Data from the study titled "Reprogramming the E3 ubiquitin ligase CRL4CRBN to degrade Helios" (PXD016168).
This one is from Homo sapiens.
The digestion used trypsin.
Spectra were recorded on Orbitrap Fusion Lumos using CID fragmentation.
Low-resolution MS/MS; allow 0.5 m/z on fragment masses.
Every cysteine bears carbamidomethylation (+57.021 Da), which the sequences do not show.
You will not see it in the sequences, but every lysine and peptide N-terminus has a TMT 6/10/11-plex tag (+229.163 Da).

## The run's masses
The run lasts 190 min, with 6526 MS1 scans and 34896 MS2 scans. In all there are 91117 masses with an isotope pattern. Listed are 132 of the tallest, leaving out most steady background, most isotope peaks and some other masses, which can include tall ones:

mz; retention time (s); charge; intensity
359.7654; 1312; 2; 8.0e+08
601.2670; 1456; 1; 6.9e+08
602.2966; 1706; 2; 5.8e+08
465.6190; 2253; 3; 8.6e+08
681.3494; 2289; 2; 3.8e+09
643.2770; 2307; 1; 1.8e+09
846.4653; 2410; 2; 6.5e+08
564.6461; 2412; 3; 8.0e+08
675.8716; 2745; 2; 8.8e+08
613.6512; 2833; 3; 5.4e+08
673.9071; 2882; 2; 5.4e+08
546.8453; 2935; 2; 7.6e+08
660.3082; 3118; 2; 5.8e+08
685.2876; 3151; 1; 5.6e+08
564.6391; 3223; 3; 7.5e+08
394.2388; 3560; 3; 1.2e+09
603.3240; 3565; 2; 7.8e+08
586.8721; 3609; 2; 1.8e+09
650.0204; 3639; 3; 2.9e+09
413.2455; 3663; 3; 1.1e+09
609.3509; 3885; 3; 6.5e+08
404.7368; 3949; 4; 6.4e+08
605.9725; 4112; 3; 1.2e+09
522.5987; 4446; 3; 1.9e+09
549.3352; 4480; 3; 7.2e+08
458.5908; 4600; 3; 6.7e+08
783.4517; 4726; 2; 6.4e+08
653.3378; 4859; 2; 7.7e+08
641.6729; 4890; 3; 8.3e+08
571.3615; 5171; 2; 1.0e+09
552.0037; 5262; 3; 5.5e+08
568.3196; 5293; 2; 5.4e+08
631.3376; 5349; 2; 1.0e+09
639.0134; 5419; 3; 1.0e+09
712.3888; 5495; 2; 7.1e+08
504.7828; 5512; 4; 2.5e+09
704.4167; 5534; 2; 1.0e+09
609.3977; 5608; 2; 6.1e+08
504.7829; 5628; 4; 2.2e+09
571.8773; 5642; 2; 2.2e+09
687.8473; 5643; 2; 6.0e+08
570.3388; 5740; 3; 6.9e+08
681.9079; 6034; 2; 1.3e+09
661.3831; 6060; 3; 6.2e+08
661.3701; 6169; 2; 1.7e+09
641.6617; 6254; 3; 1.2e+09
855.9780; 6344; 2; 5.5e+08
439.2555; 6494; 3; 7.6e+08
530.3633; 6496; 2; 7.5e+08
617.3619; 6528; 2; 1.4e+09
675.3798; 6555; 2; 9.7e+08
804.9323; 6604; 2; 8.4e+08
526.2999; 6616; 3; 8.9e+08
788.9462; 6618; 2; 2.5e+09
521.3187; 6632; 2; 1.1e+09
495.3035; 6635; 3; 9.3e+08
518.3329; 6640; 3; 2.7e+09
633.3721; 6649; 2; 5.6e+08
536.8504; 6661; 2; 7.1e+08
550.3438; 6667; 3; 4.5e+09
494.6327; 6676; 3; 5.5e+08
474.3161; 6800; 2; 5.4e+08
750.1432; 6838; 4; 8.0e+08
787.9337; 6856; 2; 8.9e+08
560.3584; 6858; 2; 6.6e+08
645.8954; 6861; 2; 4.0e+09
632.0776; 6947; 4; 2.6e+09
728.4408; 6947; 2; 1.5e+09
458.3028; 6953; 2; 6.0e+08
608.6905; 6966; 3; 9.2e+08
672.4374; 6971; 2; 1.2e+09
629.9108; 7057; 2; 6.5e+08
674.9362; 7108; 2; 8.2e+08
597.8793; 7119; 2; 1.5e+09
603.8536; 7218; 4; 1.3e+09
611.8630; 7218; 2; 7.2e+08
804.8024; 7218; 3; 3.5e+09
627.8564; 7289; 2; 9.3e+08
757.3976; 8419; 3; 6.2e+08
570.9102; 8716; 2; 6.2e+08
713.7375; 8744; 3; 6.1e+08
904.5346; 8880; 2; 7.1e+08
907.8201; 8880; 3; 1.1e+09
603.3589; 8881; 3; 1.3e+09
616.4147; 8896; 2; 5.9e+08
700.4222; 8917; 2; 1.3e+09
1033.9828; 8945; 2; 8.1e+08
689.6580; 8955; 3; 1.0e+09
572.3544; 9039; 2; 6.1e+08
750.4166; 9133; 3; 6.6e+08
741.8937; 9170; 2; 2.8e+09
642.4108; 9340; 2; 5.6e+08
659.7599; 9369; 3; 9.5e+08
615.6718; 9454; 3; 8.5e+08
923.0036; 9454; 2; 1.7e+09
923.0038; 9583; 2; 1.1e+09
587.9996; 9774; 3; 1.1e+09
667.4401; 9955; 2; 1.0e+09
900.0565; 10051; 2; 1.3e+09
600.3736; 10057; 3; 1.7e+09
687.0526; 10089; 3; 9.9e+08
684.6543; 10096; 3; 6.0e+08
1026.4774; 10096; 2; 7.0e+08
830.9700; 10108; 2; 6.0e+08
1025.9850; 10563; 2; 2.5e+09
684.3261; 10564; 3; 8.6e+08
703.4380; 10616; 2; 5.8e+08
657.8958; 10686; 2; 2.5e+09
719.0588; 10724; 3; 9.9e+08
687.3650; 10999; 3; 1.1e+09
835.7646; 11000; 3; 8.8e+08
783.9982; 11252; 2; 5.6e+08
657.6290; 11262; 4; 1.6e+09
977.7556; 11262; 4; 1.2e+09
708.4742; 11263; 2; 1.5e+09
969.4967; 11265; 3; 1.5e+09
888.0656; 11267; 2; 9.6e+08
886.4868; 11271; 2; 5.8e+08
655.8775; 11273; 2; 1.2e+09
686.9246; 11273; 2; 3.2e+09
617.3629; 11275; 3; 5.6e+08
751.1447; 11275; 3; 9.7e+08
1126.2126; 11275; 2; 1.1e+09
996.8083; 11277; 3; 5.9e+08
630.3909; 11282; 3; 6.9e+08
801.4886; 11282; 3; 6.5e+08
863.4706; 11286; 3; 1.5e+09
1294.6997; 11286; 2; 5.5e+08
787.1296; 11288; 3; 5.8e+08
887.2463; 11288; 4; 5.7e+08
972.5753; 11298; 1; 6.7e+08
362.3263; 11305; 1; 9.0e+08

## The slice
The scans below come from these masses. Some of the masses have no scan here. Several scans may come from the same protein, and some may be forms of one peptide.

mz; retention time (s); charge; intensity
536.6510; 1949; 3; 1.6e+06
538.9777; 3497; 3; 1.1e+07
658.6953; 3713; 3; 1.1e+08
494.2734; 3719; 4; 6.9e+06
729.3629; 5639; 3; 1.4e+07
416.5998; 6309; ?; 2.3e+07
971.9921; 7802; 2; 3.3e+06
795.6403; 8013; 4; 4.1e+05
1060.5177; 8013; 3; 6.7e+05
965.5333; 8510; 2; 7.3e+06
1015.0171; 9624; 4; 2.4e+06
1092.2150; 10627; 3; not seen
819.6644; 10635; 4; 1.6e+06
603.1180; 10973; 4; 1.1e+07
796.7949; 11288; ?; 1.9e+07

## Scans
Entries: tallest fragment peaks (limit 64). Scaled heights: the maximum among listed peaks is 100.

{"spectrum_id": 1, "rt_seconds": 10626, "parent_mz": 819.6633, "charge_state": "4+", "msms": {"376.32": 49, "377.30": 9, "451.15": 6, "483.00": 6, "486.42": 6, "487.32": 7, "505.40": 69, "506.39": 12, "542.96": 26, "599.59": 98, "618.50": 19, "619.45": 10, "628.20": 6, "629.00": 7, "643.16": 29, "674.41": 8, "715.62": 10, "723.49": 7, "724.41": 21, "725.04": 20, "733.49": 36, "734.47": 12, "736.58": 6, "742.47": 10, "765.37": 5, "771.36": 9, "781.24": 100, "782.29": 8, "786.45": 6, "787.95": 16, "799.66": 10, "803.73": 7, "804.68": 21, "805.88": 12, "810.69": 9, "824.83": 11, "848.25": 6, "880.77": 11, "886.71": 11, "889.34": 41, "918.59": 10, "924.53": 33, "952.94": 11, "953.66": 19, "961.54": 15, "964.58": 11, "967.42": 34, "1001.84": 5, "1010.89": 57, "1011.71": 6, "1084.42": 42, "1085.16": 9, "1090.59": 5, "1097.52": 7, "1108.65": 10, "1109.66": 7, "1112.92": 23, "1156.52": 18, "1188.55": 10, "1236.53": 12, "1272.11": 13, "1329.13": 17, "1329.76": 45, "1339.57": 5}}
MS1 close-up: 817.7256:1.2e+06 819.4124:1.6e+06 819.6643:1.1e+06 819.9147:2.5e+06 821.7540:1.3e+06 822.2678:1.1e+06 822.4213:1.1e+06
Sequences that fit:
1. RPSEGQ(deam)SLISYLSEQDFGSCADLEK | 70%
2. RPSEGQSLISYLSEQDFGSCADLEK selected as M+1 | 10%
3. RPSEGQSLISYLSEQ(deam)DFGSCADLEK | 10%
Protein: Run domain Beclin-1-interacting and cysteine-rich domain-containing protein (RUBCN, Q92622)
Fragment matches, assuming the first:
- y1+, 376.32
- y1+ isotope, 377.30
- y6++, 483.00
- y2+, 505.40
- y2+ isotope, 506.39
- y3+, 618.50
- b11++, 725.04
- y4+, 733.49
- y4+ isotope, 734.47
- b12++, 781.24
- y5-H2O+, 786.45
- y5+, 804.68
- b14++, 889.34
- b15++, 953.66
- y6+, 964.58
- b16++, 1010.89
- b17++, 1084.42
- y8-H2O+, 1090.59
- y8+, 1108.65
- y8+ isotope, 1109.66
- b19++, 1156.52
- b20++, 1236.53
- b21++, 1272.11
- b22++, 1329.76

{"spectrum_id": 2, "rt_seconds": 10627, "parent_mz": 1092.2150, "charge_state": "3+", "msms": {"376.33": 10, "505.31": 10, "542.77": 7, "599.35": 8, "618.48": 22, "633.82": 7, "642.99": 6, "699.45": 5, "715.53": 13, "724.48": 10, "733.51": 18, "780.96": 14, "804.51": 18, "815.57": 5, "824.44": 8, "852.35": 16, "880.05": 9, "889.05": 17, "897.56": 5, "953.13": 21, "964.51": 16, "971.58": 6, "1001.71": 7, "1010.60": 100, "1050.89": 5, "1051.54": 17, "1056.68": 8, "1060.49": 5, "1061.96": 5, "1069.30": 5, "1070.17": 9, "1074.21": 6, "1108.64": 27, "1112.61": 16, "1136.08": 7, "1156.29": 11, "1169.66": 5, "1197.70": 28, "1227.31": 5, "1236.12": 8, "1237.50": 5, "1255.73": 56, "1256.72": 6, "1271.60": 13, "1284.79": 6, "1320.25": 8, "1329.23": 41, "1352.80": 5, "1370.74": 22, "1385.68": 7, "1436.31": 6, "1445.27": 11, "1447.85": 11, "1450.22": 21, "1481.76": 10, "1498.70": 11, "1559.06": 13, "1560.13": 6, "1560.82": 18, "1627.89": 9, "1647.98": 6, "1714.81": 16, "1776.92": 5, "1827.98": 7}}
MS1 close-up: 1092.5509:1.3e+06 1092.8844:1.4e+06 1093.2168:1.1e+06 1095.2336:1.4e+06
Sequences that fit:
1. RPSEGQSLISYLSEQDFGSCADLEK | 99%
Protein: Run domain Beclin-1-interacting and cysteine-rich domain-containing protein (RUBCN, Q92622)
Fragment matches:
- y1+, 376.33
- y2+, 505.31
- b8++, 542.77
- b9++, 599.35
- y3+, 618.48
- b10++, 642.99
- b4+, 699.45
- y4-H2O+ or b11-H2O++, 715.53
- b11++, 724.48
- y4+, 733.51
- b12++, 780.96
- y5+, 804.51
- b13-H2O++, 815.57
- b13++, 824.44
- b14-H2O++, 880.05
- b14++, 889.05
- b15++, 953.13
- y6+, 964.51
- b7+, 971.58
- b16-H2O++, 1001.71
- b16++, 1010.60
- y7+, 1051.54
- a8+, 1056.68
- y8+, 1108.64
- b18++, 1112.61
- b19++, 1156.29
- a9+, 1169.66
- b9+, 1197.70
- b20-H2O++, 1227.31
- b20++, 1236.12
- y9+, 1255.73
- b21++, 1271.60
- b10+, 1284.79
- b22-H2O++, 1320.25
- b22++, 1329.23
- y10+, 1370.74
- b23++, 1385.68
- y24-H2O++, 1436.31
- y24++, 1445.27
- b11+, 1447.85
- b24++, 1450.22
- y11-NH3+, 1481.76
- y11+, 1498.70
- b12+, 1560.82
- y12+, 1627.89
- b13+, 1647.98
- y13+, 1714.81
- b14+, 1776.92
- y14+, 1827.98

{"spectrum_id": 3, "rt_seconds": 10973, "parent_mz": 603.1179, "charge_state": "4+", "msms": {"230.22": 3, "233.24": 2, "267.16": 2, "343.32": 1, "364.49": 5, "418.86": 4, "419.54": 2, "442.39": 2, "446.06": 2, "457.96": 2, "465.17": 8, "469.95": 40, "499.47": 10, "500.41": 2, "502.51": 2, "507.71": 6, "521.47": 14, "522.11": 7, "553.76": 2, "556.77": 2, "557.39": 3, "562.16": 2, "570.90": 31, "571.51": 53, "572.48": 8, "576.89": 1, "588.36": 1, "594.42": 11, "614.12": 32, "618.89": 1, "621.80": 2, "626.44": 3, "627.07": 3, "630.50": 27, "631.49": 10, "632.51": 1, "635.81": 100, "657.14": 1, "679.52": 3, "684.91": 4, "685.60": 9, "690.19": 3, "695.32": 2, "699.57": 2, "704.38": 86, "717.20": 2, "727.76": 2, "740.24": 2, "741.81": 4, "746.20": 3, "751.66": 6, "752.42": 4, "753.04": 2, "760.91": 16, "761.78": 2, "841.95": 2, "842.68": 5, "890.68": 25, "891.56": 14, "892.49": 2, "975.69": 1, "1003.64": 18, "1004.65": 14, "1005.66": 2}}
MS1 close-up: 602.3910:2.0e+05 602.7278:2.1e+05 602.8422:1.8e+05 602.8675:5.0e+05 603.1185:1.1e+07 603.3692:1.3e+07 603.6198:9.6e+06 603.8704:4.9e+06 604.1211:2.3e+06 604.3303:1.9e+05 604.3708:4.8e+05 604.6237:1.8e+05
Sequences that fit:
1. LVGMPYLHEVLKPVISR | 99%
Protein: RasGAP-activating-like protein 1 (RASAL1, O95294)
Fragment matches:
- y6++, 465.17
- y10+++, 469.95
- b3+, 499.47
- b3+ isotope, 500.41
- y7++, 521.47
- b8++ or y8++, 570.90
- y13+++, 594.42
- b12+++, 614.12
- b4+, 630.50
- b4+ isotope, 631.49
- y9++ or b9++, 635.81
- b10++, 684.91
- a5+, 699.57
- y10++, 704.38
- y11-H2O++, 751.66
- y11++, 760.91
- b6+ or y13++, 890.68
- b7+, 1003.64
- b7+ isotope, 1004.65

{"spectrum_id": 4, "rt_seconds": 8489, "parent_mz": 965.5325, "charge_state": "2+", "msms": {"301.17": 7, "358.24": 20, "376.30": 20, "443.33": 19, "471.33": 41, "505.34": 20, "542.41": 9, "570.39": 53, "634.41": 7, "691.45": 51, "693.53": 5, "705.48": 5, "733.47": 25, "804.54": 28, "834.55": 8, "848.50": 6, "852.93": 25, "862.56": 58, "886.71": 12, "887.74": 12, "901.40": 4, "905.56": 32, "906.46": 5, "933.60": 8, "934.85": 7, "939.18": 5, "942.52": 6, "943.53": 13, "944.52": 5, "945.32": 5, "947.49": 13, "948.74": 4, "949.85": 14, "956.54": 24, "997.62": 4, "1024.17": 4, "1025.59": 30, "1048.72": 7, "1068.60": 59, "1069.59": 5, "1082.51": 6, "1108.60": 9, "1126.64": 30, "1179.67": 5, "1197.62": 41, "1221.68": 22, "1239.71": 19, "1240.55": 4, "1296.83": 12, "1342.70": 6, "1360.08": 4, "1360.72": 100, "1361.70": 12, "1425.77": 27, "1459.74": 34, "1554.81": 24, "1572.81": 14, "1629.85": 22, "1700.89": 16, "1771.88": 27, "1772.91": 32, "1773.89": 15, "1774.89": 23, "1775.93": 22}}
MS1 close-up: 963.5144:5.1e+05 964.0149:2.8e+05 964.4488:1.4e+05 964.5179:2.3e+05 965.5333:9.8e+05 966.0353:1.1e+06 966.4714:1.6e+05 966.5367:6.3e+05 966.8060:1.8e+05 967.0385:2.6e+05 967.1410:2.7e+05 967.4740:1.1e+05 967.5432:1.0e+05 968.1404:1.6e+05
Sequences that fit:
1. AGLVYEYTLGEEK | 99%
Protein: T-complex protein 1 subunit zeta (CCT6A, P40227) (or a close relative)
Fragment matches:
- b1+, 301.17
- b2+, 358.24
- y1+, 376.30
- a3+, 443.33
- b3+, 471.33
- y2+, 505.34
- a4+, 542.41
- b4+, 570.39
- y3+, 634.41
- y4+, 691.45
- a5+, 705.48
- b5+, 733.47
- y5+, 804.54
- a6+, 834.55
- b6+, 862.56
- y6+, 905.56
- y6+ isotope, 906.46
- prec-H2O++, 956.54
- a7+, 997.62
- b7+, 1025.59
- y7+, 1068.60
- y7+ isotope, 1069.59
- b8-H2O+, 1108.60
- b8+, 1126.64
- y8-H2O+, 1179.67
- y8+, 1197.62
- b9-H2O+, 1221.68
- b9+, 1239.71
- b9+ isotope, 1240.55
- b10+, 1296.83
- y9-H2O+, 1342.70
- y9+, 1360.72
- y9+ isotope, 1361.70
- b11+, 1425.77
- y10+, 1459.74
- b12+, 1554.81
- y11+, 1572.81
- y12+, 1629.85

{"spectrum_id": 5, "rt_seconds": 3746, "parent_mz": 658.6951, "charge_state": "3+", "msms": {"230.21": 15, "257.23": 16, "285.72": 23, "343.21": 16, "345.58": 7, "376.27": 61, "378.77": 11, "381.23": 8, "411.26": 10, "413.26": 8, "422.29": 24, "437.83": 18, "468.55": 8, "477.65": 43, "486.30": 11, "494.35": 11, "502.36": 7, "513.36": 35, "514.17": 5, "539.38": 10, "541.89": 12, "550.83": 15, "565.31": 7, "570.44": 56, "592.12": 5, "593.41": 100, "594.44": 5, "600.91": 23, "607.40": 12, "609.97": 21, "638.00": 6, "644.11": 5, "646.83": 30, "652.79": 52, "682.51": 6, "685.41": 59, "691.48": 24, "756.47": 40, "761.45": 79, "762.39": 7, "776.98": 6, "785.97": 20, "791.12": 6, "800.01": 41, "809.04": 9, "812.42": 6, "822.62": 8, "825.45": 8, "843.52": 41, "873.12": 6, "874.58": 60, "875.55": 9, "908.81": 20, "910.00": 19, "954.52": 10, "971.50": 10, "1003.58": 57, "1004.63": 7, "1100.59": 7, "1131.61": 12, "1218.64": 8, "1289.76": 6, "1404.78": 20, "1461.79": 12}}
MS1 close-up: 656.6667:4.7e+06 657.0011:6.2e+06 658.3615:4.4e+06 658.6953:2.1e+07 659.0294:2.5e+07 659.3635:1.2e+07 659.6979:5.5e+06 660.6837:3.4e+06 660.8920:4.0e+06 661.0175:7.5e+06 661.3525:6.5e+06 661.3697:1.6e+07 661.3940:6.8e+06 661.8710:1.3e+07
Sequences that fit:
1. TYVPALEQSADGHK | 99%
Protein: RNA-binding protein 10 (RBM10, P98175)
Fragment matches:
- y2++, 257.23
- y3++, 285.72
- y4++, 343.21
- y1+, 376.27
- y5++, 378.77
- b5++, 381.23
- y6++, 422.29
- b6++, 437.83
- y7++, 486.30
- b2+, 494.35
- b7++, 502.36
- y2+, 513.36
- y2+ isotope, 514.17
- y8-H2O++, 541.89
- y8++, 550.83
- a3+, 565.31
- y3+, 570.44
- b3+, 593.41
- b3+ isotope, 594.44
- b9-H2O++, 600.91
- y9++, 607.40
- b9++, 609.97
- prec-H2O+++, 652.79
- y11-H2O++, 682.51
- y4+, 685.41
- y11++, 691.48
- y5+, 756.47
- b5+, 761.45
- b5+ isotope, 762.39
- b13-H2O++, 791.12
- b13++, 800.01
- y13++, 822.62
- y6-H2O+, 825.45
- y6+, 843.52
- b6+, 874.58
- b6+ isotope, 875.55
- y7-NH3+, 954.52
- y7+, 971.50
- b7+, 1003.58
- b7+ isotope, 1004.63
- y8+, 1100.59
- b8+, 1131.61
- b9+, 1218.64
- b10+, 1289.76
- b11+, 1404.78
- b12+, 1461.79

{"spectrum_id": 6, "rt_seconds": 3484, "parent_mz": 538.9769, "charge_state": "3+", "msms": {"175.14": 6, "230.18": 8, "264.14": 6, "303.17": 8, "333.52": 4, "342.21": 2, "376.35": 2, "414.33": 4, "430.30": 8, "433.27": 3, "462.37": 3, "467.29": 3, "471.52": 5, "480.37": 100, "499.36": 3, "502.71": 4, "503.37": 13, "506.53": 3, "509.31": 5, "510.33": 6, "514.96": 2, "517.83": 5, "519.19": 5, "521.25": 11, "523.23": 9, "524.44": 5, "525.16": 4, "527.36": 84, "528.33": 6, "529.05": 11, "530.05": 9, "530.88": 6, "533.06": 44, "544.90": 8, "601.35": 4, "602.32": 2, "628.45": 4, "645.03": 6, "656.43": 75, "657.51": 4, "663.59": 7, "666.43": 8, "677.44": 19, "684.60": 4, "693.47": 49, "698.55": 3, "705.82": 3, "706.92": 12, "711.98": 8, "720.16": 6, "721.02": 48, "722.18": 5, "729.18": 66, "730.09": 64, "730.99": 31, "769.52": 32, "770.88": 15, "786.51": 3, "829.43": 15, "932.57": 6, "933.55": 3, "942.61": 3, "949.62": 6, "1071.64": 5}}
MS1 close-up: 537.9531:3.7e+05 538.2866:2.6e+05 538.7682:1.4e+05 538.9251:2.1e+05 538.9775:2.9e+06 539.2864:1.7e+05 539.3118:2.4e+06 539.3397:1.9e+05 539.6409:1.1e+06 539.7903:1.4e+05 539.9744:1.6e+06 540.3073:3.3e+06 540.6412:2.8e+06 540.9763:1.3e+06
Sequences that fit:
1. PSIEIYRPPASR | 99%
Protein: Zinc finger CCCH domain-containing protein 14 (ZC3H14, Q6PJT7)
Fragment matches:
- y1+, 175.14
- y6++, 342.21
- b2+, 414.33
- y4+, 430.30
- y8++, 480.37
- a3+, 499.36
- y5+ or b3+, 527.36
- prec-H2O+++, 533.06
- b7++ or y9++, 544.90
- y10++, 601.35
- a4+, 628.45
- y11++, 645.03
- b4+, 656.43
- b4+ isotope, 657.51
- y6-NH3+, 666.43
- b10++, 677.44
- b11++, 721.02
- b5+, 769.52
- y7-NH3+, 829.43
- b6+, 932.57
- b6+ isotope, 933.55

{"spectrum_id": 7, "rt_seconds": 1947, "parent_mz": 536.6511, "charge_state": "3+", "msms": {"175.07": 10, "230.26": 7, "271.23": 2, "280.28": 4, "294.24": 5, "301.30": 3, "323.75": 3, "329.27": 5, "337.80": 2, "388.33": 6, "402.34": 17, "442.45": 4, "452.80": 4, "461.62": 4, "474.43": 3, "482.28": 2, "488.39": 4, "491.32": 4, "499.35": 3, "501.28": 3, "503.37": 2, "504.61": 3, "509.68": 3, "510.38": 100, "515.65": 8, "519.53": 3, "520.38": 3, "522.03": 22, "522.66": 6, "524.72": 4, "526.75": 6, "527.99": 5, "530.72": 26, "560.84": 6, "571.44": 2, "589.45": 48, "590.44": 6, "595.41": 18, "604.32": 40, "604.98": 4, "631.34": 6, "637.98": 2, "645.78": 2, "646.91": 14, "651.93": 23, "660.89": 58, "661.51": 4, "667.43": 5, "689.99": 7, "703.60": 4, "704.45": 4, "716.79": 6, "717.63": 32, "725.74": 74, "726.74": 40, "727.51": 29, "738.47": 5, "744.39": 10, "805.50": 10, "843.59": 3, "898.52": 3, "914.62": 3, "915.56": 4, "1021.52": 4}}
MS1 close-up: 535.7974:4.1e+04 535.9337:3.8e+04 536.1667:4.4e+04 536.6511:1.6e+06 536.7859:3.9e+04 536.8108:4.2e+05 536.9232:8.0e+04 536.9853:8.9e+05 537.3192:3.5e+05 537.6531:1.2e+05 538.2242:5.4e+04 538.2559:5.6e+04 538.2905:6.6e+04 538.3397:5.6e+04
Sequences that fit:
1. KSETDTSLIR | 99%
Protein: T-complex protein 1 subunit zeta (CCT6A, P40227)
Fragment matches:
- y1+, 175.07
- y2-NH3+, 271.23
- b3++, 402.34
- y4+, 488.39
- b5++, 510.38
- prec-H2O+++, 530.72
- b6++, 560.84
- y5+, 589.45
- y5+ isotope, 590.44
- b7-H2O++, 595.41
- b7++, 604.32
- b8-H2O++, 651.93
- b8++, 660.89
- y6+, 704.45
- b9++, 717.63
- y7+, 805.50
- y9+, 1021.52

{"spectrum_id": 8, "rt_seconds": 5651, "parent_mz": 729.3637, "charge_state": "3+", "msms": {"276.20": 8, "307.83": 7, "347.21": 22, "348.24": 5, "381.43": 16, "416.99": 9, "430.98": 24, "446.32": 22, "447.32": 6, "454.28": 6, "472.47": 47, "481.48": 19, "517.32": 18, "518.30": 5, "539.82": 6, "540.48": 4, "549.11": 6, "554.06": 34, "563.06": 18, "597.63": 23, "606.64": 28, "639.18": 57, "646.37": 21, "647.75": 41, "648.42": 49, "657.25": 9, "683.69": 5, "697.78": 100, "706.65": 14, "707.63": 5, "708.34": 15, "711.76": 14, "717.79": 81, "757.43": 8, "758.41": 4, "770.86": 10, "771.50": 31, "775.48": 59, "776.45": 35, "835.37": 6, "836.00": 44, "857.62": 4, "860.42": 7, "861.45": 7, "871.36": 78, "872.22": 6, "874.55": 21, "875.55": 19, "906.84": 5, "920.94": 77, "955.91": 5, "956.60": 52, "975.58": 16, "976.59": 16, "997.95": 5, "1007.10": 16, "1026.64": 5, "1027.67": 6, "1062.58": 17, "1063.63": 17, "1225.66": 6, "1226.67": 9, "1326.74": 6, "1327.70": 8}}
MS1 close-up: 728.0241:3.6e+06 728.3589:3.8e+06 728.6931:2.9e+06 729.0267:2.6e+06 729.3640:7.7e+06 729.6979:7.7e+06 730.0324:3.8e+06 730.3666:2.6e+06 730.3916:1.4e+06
Sequences that fit:
1. SHCFVTYSTVEEAVATR | 99%
Protein: Apoptotic chromatin condensation inducer in the nucleus (ACIN1, Q9UKV3)
Fragment matches:
- y2+, 276.20
- b3++, 307.83
- y3+, 347.21
- b4++, 381.43
- b5++, 430.98
- y4+, 446.32
- y4+ isotope, 447.32
- b2+, 454.28
- b6++, 481.48
- y5+, 517.32
- y5+ isotope, 518.30
- b7++, 563.06
- b8++, 606.64
- y6+, 646.37
- b9-H2O++, 647.75
- b9++, 657.25
- b10++, 706.65
- y7-H2O+, 757.43
- b11++, 770.86
- y7+, 775.48
- y7+ isotope, 776.45
- b12++, 835.37
- b5+, 860.42
- b13++, 871.36
- y8+, 874.55
- b14++, 920.94
- b15++, 955.91
- y9+, 975.58
- y10+, 1062.58
- y11+, 1225.66
- y12+, 1326.74

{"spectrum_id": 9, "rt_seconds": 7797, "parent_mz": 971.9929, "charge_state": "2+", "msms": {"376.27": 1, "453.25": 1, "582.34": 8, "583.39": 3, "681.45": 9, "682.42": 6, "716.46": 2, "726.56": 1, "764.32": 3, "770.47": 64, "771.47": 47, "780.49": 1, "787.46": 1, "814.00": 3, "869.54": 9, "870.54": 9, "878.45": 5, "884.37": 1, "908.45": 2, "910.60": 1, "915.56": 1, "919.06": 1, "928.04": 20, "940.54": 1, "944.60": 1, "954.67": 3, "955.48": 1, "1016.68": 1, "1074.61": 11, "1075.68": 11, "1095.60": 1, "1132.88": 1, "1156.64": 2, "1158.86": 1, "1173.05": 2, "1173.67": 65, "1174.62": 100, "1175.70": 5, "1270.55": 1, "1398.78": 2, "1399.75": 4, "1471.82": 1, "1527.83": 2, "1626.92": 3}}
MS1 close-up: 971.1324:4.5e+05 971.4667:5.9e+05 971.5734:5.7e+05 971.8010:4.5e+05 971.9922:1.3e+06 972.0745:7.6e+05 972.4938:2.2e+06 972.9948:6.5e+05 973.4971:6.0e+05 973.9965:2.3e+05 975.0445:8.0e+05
Sequences that fit:
1. NAIDDGCVVPGAGAVEVA | 55%
Protein: T-complex protein 1 subunit zeta (CCT6A, P40227), if the peptide is right
Fragment matches:
- y9+, 770.47
- y10+, 869.54
- b8+, 1074.61
- b9-NH3+, 1156.64
- b9+, 1173.67
- b12+, 1398.78

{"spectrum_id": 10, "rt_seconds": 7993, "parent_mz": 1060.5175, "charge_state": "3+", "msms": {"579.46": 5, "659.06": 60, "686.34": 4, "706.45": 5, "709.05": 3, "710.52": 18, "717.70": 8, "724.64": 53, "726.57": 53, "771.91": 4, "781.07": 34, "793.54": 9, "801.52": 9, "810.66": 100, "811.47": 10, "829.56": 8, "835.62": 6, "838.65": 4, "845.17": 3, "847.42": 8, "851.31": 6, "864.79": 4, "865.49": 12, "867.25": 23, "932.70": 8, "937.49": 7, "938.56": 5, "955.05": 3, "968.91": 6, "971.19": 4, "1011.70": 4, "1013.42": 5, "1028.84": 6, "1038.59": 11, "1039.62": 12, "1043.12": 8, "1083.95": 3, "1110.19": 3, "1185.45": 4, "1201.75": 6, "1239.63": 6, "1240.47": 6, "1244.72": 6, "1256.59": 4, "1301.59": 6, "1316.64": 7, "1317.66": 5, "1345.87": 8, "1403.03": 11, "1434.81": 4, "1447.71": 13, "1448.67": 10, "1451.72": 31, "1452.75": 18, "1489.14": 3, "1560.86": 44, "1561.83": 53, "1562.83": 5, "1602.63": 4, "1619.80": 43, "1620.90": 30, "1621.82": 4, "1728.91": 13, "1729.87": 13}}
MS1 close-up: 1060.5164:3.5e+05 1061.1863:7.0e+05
Sequences that fit:
1. HIVSWGYEDMLPAPDSNTGSSSENK | 99%
Protein: Isoform 5 of Probable E3 ubiquitin-protein ligase HECTD4 (HECTD4, Q9Y4D8-5)
Fragment matches:
- b3+, 579.46
- b9++, 659.06
- y4+, 706.45
- b10++, 724.64
- y12++, 726.57
- b11++, 781.07
- y5+, 793.54
- y14-H2O++, 801.52
- y14++, 810.66
- b12++, 829.56
- y15++, 867.25
- y16++, 932.70
- y7+, 937.49
- b15++, 971.19
- y8+, 1038.59
- b8+, 1201.75
- y10+, 1239.63
- y10+ isotope, 1240.47
- b9+, 1316.64
- b9+ isotope, 1317.66
- b23++, 1345.87
- b24++, 1403.03
- b10+, 1447.71
- b10+ isotope, 1448.67
- y12+, 1451.72
- y12+ isotope, 1452.75
- b11+, 1560.86
- b11+ isotope, 1561.83
- y14+, 1619.80
- y14+ isotope, 1620.90
- b13+, 1728.91
- b13+ isotope, 1729.87

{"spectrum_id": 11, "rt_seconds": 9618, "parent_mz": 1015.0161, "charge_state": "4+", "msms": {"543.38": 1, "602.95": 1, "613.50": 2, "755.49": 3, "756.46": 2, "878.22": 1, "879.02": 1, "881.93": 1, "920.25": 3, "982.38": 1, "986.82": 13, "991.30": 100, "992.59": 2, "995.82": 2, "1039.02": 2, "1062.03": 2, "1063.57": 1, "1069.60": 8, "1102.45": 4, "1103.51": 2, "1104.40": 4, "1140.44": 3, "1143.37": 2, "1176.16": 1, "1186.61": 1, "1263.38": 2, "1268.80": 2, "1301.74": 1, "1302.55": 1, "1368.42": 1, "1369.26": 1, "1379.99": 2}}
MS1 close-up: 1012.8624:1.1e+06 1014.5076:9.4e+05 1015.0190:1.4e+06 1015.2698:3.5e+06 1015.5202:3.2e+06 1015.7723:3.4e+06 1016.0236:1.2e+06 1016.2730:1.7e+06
Sequences that fit:
1. SLIPDIKPLAGQEAVVDLHADDSRIS(ph)EDETER | 20%
2. SLIPDIKPLAGQEAVVDLHADDS(ph)RISEDETER | 20%
3. SLIPDIKPLAGQEAVVDLHADDSRISEDET(ph)ER | 10%
Protein: Apoptotic chromatin condensation inducer in the nucleus (ACIN1, Q9UKV3), if the peptide is right
Fragment matches, assuming the first:
- b5+, 755.49
- b5+ isotope, 756.46
- b15-H2O++, 986.82
- b27-H3PO4+++, 1104.40

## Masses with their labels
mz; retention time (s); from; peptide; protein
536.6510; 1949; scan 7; KSETDTSLIR; CCT6A
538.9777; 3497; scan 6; PSIEIYRPPASR; ZC3H14
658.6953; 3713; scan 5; TYVPALEQSADGHK; RBM10
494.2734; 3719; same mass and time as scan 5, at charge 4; TYVPALEQSADGHK; RBM10
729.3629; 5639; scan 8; SHCFVTYSTVEEAVATR; ACIN1
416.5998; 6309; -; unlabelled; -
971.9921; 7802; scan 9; NAIDDGCVVPGAGAVEVA (uncertain); CCT6A, if the peptide is right
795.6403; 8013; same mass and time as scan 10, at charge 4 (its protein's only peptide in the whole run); HIVSWGYEDMLPAPDSNTGSSSENK; HECTD4 (rests on one peptide)
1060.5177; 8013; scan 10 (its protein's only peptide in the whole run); HIVSWGYEDMLPAPDSNTGSSSENK; HECTD4 (rests on one peptide)
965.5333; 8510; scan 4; AGLVYEYTLGEEK; CCT6A (or a close relative)
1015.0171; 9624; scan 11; SLIPDIKPLAGQEAVVDLHADDSRIS(ph)EDETER (only a guess); ACIN1, if the peptide is right
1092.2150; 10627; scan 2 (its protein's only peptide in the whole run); RPSEGQSLISYLSEQDFGSCADLEK; RUBCN (rests on one peptide)
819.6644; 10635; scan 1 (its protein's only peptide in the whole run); RPSEGQ(deam)SLISYLSEQDFGSCADLEK (uncertain); RUBCN (rests on one peptide)
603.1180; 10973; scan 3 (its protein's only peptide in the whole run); LVGMPYLHEVLKPVISR; RASAL1 (rests on one peptide)
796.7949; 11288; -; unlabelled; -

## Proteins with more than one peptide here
- Scans 4 and 7: 2 peptides of T-complex protein 1 subunit zeta (CCT6A, P40227). These scans cover residues 199-208 and 347-359 of its 531 residues. 1 of the peptides could also come from a close relative. Scan 9 may belong here too.